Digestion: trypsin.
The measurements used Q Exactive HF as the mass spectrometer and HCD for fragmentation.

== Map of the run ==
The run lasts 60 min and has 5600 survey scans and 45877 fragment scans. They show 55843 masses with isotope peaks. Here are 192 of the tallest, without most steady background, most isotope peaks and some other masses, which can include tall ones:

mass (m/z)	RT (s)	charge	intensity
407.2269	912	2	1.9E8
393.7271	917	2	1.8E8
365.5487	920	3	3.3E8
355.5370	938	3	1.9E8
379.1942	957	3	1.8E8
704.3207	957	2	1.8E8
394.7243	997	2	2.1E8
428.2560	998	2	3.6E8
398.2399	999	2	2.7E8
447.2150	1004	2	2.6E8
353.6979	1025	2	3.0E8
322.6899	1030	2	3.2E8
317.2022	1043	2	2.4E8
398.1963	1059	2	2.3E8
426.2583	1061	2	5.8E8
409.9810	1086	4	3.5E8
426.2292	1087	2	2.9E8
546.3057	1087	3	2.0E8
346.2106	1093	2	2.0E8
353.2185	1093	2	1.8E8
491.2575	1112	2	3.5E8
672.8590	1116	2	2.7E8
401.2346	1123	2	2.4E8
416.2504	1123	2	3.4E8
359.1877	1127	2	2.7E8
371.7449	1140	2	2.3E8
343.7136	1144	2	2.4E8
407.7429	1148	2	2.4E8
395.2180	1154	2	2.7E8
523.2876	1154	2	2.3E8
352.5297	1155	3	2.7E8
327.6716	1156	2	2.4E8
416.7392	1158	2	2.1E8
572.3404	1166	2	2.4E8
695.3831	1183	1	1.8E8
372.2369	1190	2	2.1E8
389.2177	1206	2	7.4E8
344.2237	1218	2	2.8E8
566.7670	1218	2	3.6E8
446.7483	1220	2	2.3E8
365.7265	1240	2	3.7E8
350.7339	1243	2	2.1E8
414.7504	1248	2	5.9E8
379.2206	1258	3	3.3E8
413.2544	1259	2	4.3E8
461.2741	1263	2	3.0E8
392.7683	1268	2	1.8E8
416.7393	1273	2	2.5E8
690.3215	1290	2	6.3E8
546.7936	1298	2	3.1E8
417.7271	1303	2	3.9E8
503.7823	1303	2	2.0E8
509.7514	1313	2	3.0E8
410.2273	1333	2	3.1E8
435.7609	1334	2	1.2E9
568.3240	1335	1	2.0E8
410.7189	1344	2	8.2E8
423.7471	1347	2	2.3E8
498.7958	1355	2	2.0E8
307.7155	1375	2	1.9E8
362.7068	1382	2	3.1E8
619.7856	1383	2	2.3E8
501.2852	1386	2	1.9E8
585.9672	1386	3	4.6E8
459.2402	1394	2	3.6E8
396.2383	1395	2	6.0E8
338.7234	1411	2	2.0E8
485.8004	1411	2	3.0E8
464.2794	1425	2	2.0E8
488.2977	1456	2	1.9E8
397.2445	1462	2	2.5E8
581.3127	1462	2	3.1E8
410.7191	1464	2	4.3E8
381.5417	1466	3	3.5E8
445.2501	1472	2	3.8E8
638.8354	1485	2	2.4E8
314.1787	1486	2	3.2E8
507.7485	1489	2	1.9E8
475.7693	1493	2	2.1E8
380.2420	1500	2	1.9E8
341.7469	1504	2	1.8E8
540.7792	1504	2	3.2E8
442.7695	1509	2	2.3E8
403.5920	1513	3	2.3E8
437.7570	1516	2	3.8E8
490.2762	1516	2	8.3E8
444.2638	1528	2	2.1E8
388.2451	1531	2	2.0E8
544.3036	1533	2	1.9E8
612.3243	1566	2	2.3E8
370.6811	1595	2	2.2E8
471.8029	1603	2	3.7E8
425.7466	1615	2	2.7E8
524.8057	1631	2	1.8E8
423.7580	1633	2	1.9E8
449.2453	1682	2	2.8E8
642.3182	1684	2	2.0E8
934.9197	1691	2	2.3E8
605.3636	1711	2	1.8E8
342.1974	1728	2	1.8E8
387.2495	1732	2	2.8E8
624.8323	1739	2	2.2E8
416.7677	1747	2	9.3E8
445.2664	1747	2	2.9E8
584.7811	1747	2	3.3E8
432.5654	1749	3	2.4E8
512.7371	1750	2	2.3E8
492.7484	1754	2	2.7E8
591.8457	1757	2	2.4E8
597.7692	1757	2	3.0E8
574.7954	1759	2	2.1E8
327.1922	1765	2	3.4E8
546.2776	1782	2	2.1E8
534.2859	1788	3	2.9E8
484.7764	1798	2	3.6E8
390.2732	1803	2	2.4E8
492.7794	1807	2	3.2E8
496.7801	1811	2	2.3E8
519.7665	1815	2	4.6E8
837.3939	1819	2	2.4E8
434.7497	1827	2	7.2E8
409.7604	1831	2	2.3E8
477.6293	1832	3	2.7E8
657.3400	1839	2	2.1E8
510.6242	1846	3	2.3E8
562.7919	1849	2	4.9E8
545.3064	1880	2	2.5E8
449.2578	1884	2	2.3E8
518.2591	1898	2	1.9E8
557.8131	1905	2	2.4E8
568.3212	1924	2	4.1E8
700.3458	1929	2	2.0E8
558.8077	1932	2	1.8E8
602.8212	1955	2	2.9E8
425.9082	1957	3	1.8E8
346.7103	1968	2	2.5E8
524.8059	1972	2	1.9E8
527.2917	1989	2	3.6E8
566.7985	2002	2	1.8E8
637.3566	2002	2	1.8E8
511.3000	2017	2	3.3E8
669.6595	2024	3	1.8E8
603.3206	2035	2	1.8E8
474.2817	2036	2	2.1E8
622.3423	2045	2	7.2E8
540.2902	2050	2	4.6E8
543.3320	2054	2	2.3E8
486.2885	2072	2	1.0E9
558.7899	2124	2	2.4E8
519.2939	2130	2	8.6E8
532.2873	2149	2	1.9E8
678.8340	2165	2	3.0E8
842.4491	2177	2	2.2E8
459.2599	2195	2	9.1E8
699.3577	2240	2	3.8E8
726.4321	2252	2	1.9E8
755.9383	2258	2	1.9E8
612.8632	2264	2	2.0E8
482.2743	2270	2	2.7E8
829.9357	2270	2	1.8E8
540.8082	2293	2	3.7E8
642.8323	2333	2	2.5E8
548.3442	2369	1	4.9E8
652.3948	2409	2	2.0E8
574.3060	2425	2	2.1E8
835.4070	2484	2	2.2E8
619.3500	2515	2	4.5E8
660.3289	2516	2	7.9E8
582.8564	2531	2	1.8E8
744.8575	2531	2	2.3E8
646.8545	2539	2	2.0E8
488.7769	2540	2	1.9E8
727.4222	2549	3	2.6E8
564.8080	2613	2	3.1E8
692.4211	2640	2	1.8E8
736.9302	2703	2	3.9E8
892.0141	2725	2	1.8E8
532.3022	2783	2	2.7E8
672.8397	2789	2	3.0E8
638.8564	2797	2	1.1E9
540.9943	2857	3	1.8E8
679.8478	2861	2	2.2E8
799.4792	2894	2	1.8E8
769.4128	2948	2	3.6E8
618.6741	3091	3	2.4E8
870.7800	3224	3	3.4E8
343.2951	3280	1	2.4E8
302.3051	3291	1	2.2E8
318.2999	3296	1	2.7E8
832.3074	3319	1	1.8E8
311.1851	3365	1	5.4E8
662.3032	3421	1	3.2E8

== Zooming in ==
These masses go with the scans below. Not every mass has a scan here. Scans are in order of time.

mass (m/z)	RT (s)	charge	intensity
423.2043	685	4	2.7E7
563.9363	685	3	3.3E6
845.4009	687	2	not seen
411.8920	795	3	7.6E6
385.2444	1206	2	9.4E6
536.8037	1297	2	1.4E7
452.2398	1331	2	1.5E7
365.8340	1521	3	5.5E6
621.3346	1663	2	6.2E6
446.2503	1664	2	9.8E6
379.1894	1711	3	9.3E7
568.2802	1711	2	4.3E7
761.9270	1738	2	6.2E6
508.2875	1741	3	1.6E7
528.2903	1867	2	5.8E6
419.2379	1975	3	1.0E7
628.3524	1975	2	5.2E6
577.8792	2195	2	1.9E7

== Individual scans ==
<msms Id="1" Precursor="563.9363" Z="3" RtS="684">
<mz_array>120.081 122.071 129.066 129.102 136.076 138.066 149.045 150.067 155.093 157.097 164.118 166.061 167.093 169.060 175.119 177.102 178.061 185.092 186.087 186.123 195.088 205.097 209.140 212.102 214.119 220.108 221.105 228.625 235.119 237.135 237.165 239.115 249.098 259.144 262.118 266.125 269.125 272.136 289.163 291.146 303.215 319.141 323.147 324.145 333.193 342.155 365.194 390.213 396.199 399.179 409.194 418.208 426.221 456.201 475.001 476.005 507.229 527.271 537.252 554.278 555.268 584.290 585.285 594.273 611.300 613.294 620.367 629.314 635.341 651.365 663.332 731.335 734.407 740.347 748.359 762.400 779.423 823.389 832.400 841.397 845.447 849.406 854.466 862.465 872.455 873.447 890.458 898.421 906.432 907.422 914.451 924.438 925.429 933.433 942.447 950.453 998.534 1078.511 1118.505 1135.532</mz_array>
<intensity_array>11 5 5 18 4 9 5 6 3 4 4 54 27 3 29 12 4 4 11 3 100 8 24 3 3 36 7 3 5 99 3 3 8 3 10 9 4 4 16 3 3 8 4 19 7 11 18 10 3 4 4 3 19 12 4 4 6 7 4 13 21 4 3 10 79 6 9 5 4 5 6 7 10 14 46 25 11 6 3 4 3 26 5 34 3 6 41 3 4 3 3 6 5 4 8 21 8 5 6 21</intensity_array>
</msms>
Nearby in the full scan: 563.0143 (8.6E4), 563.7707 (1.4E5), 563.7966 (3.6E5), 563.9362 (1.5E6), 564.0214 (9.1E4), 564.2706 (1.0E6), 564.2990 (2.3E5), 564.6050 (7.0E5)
Ions assigned:
* 120.08 = imm. F
* 129.10 = int. GV-CO
* 157.10 = int. GV
* 167.09 = a2
* 175.12 = y1
* 186.09 = int. GQ
* 195.09 = b2
* 205.10 = y3-NH3++
* 214.12 = int. GGV
* 221.11 = int. TH-H2O
* 239.12 = int. TH
* 262.12 = int. GFG
* 266.13 = int. QH
* 272.14 = y2-NH3
* 289.16 = y2
* 319.14 = int. GFGG
* 323.15 = int. HGQ
* 324.15 = b3-H2O
* 342.16 = b3
* 399.18 = b4
* 409.19 = y3-NH3
* 426.22 = y3
* 456.20 = b5
* 527.27 = a6
* 537.25 = b6-H2O
* 554.28 = y4
* 555.27 = b6
* 594.27 = b7-H2O
* 611.30 = y5
* 731.34 = y6-NH3
* 740.35 = b8
* 748.36 = y6
* 823.39 = b9-H2O
* 841.40 = b9
* 849.41 = y7
* 914.45 = a10
* 924.44 = b10-H2O
* 933.43 = y8-NH3
* 942.45 = b10
* 950.45 = y8
* 1078.51 = y9
* 1118.51 = b12-H2O
* 1135.53 = y10
Peptide: HGFGGVGQTTHGQHNR
Certainty: 0.99

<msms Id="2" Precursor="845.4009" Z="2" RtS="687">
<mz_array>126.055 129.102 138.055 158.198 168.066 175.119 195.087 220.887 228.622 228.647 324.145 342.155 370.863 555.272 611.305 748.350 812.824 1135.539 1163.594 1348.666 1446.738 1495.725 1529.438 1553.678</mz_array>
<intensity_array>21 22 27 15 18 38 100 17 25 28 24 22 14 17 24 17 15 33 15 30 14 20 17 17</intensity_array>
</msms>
The same neutral mass as scan 1, in a different charge state and at about the same time. The peaks in common include that scan's b2, b3, b6, y1, y5, y6 and y10.
Ions assigned:
* 175.12 = y1
* 195.09 = b2
* 324.15 = b3-H2O
* 342.16 = b3
* 555.27 = b6
* 611.31 = y5
* 748.35 = y6
* 1135.54 = y10
* 1348.67 = y13
* 1495.73 = y14
Peptide: HGFGGVGQTTHGQHNR
Certainty: 0.90

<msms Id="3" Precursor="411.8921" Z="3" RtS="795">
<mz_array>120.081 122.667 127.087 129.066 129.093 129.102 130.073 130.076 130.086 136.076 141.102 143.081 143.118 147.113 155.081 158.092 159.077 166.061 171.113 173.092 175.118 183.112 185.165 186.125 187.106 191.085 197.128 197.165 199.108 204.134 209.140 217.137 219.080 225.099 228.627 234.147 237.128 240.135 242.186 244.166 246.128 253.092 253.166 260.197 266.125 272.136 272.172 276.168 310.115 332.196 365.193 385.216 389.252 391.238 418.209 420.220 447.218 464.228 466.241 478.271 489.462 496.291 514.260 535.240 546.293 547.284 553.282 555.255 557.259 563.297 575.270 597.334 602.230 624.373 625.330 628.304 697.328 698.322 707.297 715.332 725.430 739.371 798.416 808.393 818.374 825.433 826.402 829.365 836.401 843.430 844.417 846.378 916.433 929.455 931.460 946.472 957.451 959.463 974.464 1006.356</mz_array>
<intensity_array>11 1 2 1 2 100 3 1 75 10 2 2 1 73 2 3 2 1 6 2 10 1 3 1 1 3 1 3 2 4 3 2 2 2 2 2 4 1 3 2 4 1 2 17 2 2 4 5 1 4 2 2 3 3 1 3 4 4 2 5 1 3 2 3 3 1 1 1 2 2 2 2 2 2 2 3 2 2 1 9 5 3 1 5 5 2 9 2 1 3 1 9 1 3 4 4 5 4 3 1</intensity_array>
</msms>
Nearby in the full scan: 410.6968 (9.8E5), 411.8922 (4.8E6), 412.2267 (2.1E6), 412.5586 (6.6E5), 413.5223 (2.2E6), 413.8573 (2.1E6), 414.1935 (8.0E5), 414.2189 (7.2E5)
Ions assigned:
* 129.10 = y1-H2O
* 130.09 = y1-NH3
* 147.11 = y1
* 242.19 = b2
* 260.20 = y2
* 385.22 = int. LRD
* 391.24 = y3
* 478.27 = y4
* 496.29 = b4-NH3
* 514.26 = int. LRDE
* 553.28 = y9++
* 625.33 = b5-NH3
* 739.37 = b6-NH3
* 818.37 = y7-H2O
* 826.40 = b7-NH3
* 843.43 = b7
* 946.47 = a8
* 957.45 = b8-NH3
* 974.46 = b8
Peptide: KLRDENSMLK
Certainty: 0.99

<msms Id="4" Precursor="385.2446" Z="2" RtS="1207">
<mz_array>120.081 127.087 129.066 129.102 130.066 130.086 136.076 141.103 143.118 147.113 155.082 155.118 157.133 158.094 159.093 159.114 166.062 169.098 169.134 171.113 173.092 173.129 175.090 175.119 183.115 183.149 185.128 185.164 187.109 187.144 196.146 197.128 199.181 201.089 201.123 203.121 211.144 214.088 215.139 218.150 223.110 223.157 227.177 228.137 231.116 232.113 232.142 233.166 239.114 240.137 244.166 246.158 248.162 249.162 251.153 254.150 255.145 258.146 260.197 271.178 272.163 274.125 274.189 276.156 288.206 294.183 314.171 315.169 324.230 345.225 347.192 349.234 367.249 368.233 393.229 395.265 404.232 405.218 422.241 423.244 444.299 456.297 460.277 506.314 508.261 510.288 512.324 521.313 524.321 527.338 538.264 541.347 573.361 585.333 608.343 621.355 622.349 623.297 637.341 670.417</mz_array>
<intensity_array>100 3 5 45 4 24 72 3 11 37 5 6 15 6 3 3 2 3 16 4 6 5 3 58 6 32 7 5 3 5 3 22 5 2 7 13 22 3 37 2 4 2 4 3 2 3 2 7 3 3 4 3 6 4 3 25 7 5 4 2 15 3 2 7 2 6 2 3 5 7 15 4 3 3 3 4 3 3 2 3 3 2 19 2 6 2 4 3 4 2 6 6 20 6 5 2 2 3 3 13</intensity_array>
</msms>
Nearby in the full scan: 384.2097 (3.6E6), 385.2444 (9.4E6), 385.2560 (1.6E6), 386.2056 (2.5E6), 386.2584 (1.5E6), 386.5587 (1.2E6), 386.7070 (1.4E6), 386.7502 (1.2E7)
Ions assigned:
* 129.10 = y1-H2O
* 130.09 = y1-NH3
* 147.11 = y1
* 169.13 = a2
* 197.13 = b2
* 258.15 = y2-H2O
* 276.16 = y2
* 347.19 = y3
* 460.28 = y4
* 573.36 = y5
* 670.42 = y6
Peptide: VPLIAEK
Certainty: 0.99

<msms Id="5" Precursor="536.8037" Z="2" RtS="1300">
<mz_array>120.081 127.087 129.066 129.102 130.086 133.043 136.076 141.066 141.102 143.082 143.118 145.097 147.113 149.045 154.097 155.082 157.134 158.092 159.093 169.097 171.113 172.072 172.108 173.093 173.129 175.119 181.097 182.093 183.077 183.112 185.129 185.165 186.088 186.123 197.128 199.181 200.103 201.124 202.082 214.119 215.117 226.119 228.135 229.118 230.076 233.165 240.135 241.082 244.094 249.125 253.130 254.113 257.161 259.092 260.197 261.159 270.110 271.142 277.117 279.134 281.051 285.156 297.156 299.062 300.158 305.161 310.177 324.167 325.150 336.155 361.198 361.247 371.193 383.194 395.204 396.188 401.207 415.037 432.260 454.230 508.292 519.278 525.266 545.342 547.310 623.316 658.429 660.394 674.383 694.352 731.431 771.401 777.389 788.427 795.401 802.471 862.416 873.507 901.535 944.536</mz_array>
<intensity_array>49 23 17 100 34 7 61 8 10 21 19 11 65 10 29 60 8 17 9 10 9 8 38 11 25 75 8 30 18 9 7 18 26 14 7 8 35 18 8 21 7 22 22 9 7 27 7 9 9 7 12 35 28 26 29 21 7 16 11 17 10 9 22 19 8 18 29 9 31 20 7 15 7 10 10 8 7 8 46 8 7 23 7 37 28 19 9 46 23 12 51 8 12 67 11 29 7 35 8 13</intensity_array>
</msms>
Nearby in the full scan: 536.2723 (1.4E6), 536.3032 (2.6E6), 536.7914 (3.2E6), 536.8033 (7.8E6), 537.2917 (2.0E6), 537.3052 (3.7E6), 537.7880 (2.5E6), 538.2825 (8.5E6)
Ions assigned:
* 129.10 = y1-H2O
* 130.09 = y1-NH3
* 147.11 = y1
* 172.11 = a2
* 182.09 = b2-H2O
* 183.08 = b2-NH3
* 200.10 = b2
* 214.12 = int. AAA
* 253.13 = b3-H2O
* 254.11 = b3-NH3
* 260.20 = y2
* 271.14 = b3
* 285.16 = int. AAAA
* 300.16 = int. ALD
* 324.17 = b4-H2O
* 325.15 = b4-NH3
* 361.25 = y3
* 371.19 = int. AALD
* 395.20 = b5-H2O
* 396.19 = b5-NH3
* 401.21 = int. LDAT
* 508.29 = b6-H2O
* 547.31 = y5
* 623.32 = b7-H2O
* 660.39 = y6
* 694.35 = b8-H2O
* 731.43 = y7
* 795.40 = b9-H2O
* 802.47 = y8
* 873.51 = y9
* 944.54 = y10
Peptide: QAAAALDATLK
Certainty: 0.99

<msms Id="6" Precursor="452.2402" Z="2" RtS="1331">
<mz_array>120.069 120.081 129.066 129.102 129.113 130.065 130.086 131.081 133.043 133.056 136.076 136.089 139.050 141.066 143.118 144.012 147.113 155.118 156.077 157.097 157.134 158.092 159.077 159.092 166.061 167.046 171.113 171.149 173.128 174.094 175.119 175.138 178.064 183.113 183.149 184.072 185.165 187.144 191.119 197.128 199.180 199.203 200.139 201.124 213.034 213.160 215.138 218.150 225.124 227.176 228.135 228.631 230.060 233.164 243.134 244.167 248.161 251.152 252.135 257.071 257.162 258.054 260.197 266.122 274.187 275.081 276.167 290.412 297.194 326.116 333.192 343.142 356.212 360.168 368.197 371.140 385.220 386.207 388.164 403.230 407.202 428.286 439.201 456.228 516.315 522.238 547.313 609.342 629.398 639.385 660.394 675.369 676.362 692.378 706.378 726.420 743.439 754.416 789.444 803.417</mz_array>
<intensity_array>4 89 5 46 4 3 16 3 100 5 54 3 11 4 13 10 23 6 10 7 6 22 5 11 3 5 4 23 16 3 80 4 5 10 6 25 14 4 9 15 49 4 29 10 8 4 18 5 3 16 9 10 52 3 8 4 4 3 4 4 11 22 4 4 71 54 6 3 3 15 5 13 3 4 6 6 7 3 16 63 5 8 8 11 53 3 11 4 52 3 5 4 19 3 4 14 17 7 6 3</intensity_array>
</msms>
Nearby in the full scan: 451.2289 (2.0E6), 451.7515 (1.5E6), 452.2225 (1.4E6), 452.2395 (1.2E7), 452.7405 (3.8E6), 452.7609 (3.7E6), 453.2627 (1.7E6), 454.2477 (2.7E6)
Ions assigned:
* 129.11 = imm. R
* 133.04 = a1
* 158.09 = y1-NH3
* 175.12 = y1
* 199.18 = int. LI-CO
* 200.14 = int. NL-CO
* 215.14 = int. IE-CO
* 225.12 = int. IE-H2O
* 227.18 = int. LI
* 228.14 = int. NL
* 243.13 = int. IE
* 257.07 = b2-H2O
* 257.16 = y2-NH3
* 258.05 = b2-NH3
* 274.19 = y2
* 275.08 = b2
* 360.17 = a3
* 371.14 = b3-NH3
* 385.22 = y3-H2O
* 386.21 = y3-NH3
* 388.16 = b3
* 403.23 = y3
* 516.32 = y4
* 629.40 = y5
* 726.42 = y6-NH3
* 743.44 = y6
Peptide: C(cam)NLIEVR
Certainty: 0.99

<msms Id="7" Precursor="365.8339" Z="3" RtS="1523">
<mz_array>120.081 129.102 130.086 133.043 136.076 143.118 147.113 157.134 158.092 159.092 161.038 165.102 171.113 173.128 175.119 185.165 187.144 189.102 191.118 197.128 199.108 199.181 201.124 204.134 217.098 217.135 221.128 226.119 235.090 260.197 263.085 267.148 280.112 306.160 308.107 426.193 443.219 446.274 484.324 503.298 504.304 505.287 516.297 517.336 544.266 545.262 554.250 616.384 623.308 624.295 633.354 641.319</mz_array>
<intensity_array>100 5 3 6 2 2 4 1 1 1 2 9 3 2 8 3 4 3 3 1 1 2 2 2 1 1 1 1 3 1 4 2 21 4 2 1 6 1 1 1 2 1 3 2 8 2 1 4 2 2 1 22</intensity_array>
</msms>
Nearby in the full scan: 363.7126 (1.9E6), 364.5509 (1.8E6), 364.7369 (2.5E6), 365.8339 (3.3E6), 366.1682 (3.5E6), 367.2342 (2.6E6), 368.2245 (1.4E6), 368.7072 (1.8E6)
Ions assigned:
* 120.08 = imm. F
* 133.04 = imm. C(cam)
* 158.09 = y1-NH3
* 171.11 = int. PT-CO
* 175.12 = y1
* 199.11 = int. PT
* 280.11 = a2
* 306.16 = y2
* 308.11 = b2
* 426.19 = y3-NH3
* 443.22 = y3
* 544.27 = y4
* 623.31 = y5-H2O
* 624.30 = y5-NH3
* 641.32 = y5
Peptide: FC(cam)FPTHMR
Certainty: 0.99

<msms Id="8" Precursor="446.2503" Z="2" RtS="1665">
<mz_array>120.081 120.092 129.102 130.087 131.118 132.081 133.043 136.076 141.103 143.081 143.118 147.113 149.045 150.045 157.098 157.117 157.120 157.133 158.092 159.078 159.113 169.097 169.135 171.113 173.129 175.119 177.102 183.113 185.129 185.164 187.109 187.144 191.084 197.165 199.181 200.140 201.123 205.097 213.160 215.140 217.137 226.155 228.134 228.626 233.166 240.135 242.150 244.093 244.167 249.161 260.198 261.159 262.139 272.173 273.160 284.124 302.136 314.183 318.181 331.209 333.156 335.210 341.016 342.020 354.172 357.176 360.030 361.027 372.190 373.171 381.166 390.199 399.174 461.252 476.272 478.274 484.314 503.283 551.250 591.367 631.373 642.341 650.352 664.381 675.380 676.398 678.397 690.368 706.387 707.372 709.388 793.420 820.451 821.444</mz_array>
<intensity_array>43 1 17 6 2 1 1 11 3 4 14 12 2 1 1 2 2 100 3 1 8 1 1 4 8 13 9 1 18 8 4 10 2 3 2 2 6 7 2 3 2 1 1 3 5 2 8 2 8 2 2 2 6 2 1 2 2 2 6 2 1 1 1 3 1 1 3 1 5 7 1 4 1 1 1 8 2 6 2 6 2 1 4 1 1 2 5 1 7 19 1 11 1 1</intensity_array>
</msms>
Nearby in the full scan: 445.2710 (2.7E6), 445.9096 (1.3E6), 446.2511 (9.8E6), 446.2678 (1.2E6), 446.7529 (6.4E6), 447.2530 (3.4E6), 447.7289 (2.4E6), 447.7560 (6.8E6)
Ions assigned:
* 120.08 = imm. F
* 129.10 = y1-H2O
* 130.09 = y1-NH3
* 143.12 = int. LG-CO
* 147.11 = y1
* 157.13 = a2
* 171.11 = int. LG
* 177.10 = int. GF-CO
* 185.13 = b2
* 205.10 = int. GF
* 233.17 = int. FL-CO
* 242.15 = b3
* 244.09 = int. QD
* 261.16 = int. FL
* 262.14 = y2
* 318.18 = int. LGF
* 357.18 = int. LQD
* 372.19 = y3-H2O
* 373.17 = y3-NH3
* 390.20 = y3
* 503.28 = y4
* 650.35 = y5
* 707.37 = y6
* 820.45 = y7
Peptide: ALGFLQDK
Certainty: 0.99

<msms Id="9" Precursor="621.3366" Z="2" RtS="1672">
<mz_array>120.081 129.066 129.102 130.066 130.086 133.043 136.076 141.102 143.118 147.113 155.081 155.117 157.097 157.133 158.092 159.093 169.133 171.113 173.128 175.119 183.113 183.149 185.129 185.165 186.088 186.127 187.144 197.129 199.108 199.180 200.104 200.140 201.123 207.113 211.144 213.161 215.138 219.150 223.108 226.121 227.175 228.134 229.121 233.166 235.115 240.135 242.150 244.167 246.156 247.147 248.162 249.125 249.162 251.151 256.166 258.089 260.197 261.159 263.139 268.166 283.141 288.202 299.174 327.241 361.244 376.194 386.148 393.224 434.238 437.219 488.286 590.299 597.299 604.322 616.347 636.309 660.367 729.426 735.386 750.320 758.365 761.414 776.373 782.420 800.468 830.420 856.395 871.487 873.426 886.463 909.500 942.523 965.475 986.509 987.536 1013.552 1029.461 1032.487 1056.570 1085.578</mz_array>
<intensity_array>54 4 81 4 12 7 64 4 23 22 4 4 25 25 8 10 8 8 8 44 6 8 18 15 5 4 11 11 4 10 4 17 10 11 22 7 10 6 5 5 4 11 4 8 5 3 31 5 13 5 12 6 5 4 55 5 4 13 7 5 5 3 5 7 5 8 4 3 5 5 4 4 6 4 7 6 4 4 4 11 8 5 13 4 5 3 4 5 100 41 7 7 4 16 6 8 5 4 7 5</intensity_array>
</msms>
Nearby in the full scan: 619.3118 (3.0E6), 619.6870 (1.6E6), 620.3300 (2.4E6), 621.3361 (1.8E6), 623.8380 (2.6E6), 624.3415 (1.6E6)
Ions assigned:
* 129.10 = a2
* 133.04 = imm. C(cam)
* 157.10 = b2
* 158.09 = y1-NH3
* 175.12 = y1
* 246.16 = y2
* 256.17 = b3
* 386.15 = int. PC(cam)Q
* 437.22 = y7++
* 488.29 = y4
* 616.35 = y5
* 758.37 = y6-H2O
* 776.37 = y6
* 856.40 = y7-NH3
* 873.43 = y7
* 986.51 = y8
* 1085.58 = y9
Peptide: GVVLPC(cam)QLEAR
Certainty: 0.99

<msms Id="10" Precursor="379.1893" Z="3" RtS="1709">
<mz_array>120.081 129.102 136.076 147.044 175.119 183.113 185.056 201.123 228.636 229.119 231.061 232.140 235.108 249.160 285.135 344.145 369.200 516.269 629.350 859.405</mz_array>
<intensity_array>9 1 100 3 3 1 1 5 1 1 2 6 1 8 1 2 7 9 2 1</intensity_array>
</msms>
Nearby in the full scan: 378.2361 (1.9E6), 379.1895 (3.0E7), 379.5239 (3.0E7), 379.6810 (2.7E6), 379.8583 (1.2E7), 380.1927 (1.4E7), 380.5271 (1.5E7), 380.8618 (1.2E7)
Ions assigned:
* 120.08 = imm. F
* 136.08 = imm. Y
* 175.12 = y1
* 201.12 = int. LD-CO
* 229.12 = int. LD
* 231.06 = int. DD
* 232.14 = y2
* 249.16 = a2
* 285.14 = int. FH
* 344.15 = int. LDD
* 369.20 = y3
* 516.27 = y4
* 629.35 = y5
* 859.41 = y7
Peptide: YLDDIFHGR
Certainty: 0.99

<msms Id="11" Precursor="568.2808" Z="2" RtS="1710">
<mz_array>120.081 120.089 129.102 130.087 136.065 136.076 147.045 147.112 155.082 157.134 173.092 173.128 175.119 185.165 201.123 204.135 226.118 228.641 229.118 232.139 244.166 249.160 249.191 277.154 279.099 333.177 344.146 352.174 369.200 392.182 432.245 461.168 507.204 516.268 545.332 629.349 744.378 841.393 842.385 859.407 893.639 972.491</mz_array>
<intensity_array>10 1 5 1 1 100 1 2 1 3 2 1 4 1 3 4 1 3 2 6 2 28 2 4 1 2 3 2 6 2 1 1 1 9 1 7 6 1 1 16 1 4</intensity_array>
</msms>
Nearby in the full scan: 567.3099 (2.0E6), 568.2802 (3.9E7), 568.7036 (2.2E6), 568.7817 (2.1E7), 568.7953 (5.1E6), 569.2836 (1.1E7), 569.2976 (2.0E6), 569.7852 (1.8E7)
Same neutral mass as scan 10, at another charge and at about the same time. The peaks in common include that scan's y1, y2, y3, y4, y5 and y7.
Ions assigned:
* 120.08 = imm. F
* 136.08 = imm. Y
* 175.12 = y1
* 201.12 = int. LD-CO
* 229.12 = int. LD
* 232.14 = y2
* 249.16 = a2
* 277.15 = b2
* 344.15 = int. LDD
* 352.17 = y3-NH3
* 369.20 = y3
* 392.18 = b3
* 507.20 = b4
* 516.27 = y4
* 629.35 = y5
* 744.38 = y6
* 841.39 = y7-H2O
* 842.39 = y7-NH3
* 859.41 = y7
* 972.49 = y8
Peptide: YLDDIFHGR
Certainty: 0.99

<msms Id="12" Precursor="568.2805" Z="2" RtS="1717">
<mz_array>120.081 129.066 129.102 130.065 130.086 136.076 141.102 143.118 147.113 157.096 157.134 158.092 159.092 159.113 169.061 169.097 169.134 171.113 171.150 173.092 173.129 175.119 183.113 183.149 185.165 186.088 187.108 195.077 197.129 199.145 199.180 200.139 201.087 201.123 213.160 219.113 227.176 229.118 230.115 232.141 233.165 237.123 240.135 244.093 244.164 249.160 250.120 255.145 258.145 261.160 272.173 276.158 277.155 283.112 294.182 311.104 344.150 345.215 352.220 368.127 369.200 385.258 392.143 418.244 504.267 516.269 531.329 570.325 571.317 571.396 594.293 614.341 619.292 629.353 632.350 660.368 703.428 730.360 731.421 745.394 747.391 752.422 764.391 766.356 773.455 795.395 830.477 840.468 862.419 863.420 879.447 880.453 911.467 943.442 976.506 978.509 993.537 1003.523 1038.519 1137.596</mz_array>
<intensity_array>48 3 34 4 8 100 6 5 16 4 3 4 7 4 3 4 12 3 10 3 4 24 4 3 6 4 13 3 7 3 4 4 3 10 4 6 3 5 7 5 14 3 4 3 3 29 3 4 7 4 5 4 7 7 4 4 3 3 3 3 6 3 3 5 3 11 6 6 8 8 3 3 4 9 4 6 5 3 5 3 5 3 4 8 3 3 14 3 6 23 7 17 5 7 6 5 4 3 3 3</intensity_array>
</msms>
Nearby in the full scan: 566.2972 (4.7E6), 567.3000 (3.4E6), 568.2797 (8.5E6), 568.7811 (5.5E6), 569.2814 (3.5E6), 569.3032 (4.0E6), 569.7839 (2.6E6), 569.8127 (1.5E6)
The same neutral mass as scan 10, in a different charge state and at about the same time. Recurring here: scan 10's y1, y2, y3, y4 and y5.
Ions assigned:
* 120.08 = imm. F
* 136.08 = imm. Y
* 158.09 = y1-NH3
* 175.12 = y1
* 232.14 = y2
* 249.16 = a2
* 277.16 = b2
* 369.20 = y3
* 516.27 = y4
* 629.35 = y5
Peptide: YLDDIFHGR
Certainty: 0.98

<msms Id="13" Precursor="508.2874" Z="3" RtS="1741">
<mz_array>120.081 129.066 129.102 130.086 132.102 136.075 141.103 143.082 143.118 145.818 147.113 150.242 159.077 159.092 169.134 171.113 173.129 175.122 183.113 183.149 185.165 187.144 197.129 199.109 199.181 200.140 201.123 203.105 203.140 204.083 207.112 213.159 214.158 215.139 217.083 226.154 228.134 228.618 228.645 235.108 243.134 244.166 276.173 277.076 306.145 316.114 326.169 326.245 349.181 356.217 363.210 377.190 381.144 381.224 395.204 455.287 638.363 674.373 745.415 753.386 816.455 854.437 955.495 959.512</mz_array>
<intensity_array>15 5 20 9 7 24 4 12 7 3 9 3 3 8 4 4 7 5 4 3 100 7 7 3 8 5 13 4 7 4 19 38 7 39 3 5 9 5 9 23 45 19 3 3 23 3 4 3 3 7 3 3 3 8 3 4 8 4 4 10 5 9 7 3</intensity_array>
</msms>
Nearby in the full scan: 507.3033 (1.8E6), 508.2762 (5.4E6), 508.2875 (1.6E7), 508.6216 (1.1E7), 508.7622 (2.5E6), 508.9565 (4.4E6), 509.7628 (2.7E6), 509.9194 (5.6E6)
Ions assigned:
* 129.10 = y1-H2O
* 130.09 = y1-NH3
* 147.11 = y1
* 185.17 = a2
* 213.16 = b2
* 226.15 = y2-H2O
* 244.17 = y2
* 326.25 = b3
* 356.22 = int. LEI
* 381.22 = y3
* 395.20 = int. GSIH
* 455.29 = b4
* 638.36 = y6
* 753.39 = y7
* 854.44 = y8
* 955.50 = y9
Peptide: LVLEITTDGSIHPK
Certainty: 0.99

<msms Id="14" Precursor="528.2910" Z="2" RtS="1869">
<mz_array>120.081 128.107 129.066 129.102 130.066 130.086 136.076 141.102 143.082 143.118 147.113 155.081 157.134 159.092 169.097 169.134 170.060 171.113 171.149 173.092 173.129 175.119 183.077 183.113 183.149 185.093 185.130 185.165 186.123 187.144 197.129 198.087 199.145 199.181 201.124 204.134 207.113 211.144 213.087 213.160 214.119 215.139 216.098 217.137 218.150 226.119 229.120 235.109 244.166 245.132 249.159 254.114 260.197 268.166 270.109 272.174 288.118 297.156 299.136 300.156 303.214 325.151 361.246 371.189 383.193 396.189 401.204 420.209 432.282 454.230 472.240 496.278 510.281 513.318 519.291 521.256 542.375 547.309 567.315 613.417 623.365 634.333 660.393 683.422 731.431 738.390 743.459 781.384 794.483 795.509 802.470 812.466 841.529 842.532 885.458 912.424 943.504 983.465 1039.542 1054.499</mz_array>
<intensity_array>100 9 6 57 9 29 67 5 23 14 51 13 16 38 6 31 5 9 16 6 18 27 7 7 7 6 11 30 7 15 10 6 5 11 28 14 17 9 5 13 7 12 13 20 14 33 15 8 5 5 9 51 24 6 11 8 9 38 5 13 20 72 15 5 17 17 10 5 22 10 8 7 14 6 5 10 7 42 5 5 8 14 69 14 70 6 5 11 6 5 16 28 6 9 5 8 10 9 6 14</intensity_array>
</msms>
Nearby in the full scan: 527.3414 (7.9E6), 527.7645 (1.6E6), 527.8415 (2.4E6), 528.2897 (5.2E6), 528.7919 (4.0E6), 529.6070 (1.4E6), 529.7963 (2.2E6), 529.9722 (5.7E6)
Relative to scan 5, the neutral mass is about 17.03 Da lighter. The peaks in common include scan 5's y1, y2, y3, y5, y6, y7 and y8. Shifted by that mass: scan 5's b2 to 183.08, b3 to 254.11.
Ions assigned:
* 129.10 = y1-H2O
* 130.09 = y1-NH3
* 147.11 = y1
* 155.08 = a2
* 183.08 = b2
* 214.12 = int. AAA
* 226.12 = a3
* 254.11 = b3
* 260.20 = y2
* 270.11 = int. DAT-H2O
* 288.12 = int. DAT
* 297.16 = a4
* 300.16 = int. ALD
* 325.15 = b4
* 361.25 = y3
* 396.19 = b5
* 401.20 = int. LDAT
* 432.28 = y4
* 519.29 = prec-H2O++
* 547.31 = y5
* 660.39 = y6
* 731.43 = y7
* 802.47 = y8
Peptide: (pyro)-QAAAALDATLK
Certainty: 0.99

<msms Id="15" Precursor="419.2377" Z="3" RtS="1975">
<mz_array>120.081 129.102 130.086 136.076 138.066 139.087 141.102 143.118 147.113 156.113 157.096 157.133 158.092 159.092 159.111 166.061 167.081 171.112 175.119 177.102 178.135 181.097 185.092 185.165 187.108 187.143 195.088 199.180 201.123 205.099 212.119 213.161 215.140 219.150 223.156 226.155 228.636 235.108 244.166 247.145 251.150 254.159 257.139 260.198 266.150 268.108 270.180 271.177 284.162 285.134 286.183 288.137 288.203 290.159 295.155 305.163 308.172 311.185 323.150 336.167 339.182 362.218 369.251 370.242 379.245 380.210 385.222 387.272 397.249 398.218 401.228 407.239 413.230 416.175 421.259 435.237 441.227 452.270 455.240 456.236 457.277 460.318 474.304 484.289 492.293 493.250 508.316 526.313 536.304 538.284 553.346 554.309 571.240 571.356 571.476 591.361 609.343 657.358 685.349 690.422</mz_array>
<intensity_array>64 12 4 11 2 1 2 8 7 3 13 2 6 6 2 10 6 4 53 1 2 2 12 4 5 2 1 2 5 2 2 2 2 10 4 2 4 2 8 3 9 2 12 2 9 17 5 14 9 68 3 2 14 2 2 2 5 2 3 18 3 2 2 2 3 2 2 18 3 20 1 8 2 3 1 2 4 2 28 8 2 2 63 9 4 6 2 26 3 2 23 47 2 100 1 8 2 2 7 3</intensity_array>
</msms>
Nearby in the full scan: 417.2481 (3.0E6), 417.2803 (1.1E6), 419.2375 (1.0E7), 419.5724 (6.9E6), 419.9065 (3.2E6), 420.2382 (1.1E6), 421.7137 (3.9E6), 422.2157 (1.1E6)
Ions assigned:
* 120.08 = imm. F
* 129.10 = int. GV-CO
* 143.12 = int. LG-CO
* 157.10 = int. GV
* 158.09 = y1-NH3
* 159.11 = int. SV-CO
* 167.08 = int. PS-H2O
* 171.11 = int. LG
* 175.12 = y1
* 185.09 = int. PS
* 185.17 = int. VI-CO
* 187.11 = int. SV
* 213.16 = int. VI
* 223.16 = int. HL-CO
* 251.15 = int. HL
* 257.14 = a2
* 266.15 = int. PSV-H2O
* 270.18 = int. LGV
* 271.18 = y2-NH3
* 284.16 = int. PSV
* 285.13 = b2
* 286.18 = y5++
* 288.14 = int. GVM
* 288.20 = y2
* 308.17 = int. HLG
* 370.24 = y3-NH3
* 380.21 = b3-H2O
* 387.27 = y3
* 398.22 = b3
* 407.24 = int. HLGV
* 413.23 = prec-H2O+++
* 455.24 = b4
* 457.28 = y4-NH3
* 474.30 = y4
* 526.31 = a5
* 536.30 = b5-H2O
* 553.35 = y5-H2O
* 554.31 = b5
* 571.36 = y5
* 657.36 = a6
* 685.35 = b6
Peptide: FHLGVMPSVIR
Certainty: 0.99

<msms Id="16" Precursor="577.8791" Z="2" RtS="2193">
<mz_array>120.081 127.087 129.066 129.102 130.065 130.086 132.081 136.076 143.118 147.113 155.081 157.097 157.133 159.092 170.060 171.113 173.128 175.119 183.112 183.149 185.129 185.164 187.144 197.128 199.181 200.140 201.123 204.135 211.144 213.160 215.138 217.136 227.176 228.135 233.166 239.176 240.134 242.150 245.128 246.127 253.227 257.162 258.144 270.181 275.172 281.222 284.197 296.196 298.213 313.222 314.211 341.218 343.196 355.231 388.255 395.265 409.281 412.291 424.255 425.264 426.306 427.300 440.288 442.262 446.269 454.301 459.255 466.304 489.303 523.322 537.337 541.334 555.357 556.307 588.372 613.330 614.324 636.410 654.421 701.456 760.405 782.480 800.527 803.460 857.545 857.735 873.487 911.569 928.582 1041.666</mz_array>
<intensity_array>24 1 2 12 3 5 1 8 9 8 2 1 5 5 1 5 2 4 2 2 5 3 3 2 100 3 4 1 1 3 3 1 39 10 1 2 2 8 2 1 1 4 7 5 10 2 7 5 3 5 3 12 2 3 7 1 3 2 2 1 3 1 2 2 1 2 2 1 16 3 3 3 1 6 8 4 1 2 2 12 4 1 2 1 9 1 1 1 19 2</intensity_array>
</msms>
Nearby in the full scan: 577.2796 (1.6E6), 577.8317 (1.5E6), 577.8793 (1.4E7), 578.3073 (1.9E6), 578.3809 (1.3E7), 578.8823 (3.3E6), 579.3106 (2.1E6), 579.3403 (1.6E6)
Ions assigned:
* 129.07 = int. AG
* 129.10 = y1-H2O
* 130.09 = y1-NH3
* 147.11 = y1
* 157.10 = int. GV
* 157.13 = int. IA-CO
* 173.13 = int. VT-CO
* 183.11 = int. VT-H2O
* 185.13 = int. IA
* 185.16 = int. VL-CO
* 187.14 = int. TL-CO
* 197.13 = int. TL-H2O
* 199.18 = a2
* 201.12 = int. VT
* 213.16 = int. VL
* 215.14 = int. TL
* 227.18 = b2
* 228.14 = int. AGV
* 242.15 = int. LQ
* 257.16 = y2-H2O
* 258.14 = y2-NH3
* 270.18 = int. GVL
* 275.17 = y2
* 298.21 = b3
* 341.22 = int. IAGV
* 343.20 = int. TLQ
* 355.23 = b4
* 388.26 = y3
* 426.31 = a5
* 442.26 = int. VTLQ
* 454.30 = b5
* 489.30 = y4
* 588.37 = y5
* 701.46 = y6
* 800.53 = y7
* 857.55 = y8
* 928.58 = y9
* 1041.67 = y10
Peptide: LIAGVLVTLQK
Certainty: 0.50
Runners-up: LLAGVLVTLQK, probability 0.50

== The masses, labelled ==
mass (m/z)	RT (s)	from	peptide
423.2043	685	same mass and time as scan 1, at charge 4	HGFGGVGQTTHGQHNR
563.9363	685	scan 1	HGFGGVGQTTHGQHNR
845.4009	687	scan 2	HGFGGVGQTTHGQHNR
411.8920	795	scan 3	KLRDENSMLK
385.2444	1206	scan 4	VPLIAEK
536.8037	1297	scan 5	QAAAALDATLK
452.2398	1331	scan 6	C(cam)NLIEVR
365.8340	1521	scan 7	FC(cam)FPTHMR
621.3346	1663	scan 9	GVVLPC(cam)QLEAR
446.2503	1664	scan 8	ALGFLQDK
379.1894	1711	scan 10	YLDDIFHGR
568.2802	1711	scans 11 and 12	YLDDIFHGR
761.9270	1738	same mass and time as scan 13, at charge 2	LVLEITTDGSIHPK
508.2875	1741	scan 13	LVLEITTDGSIHPK
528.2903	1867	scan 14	(pyro)-QAAAALDATLK
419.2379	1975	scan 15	FHLGVMPSVIR
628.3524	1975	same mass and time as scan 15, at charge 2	FHLGVMPSVIR
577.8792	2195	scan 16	LIAGVLVTLQK (I or L uncertain)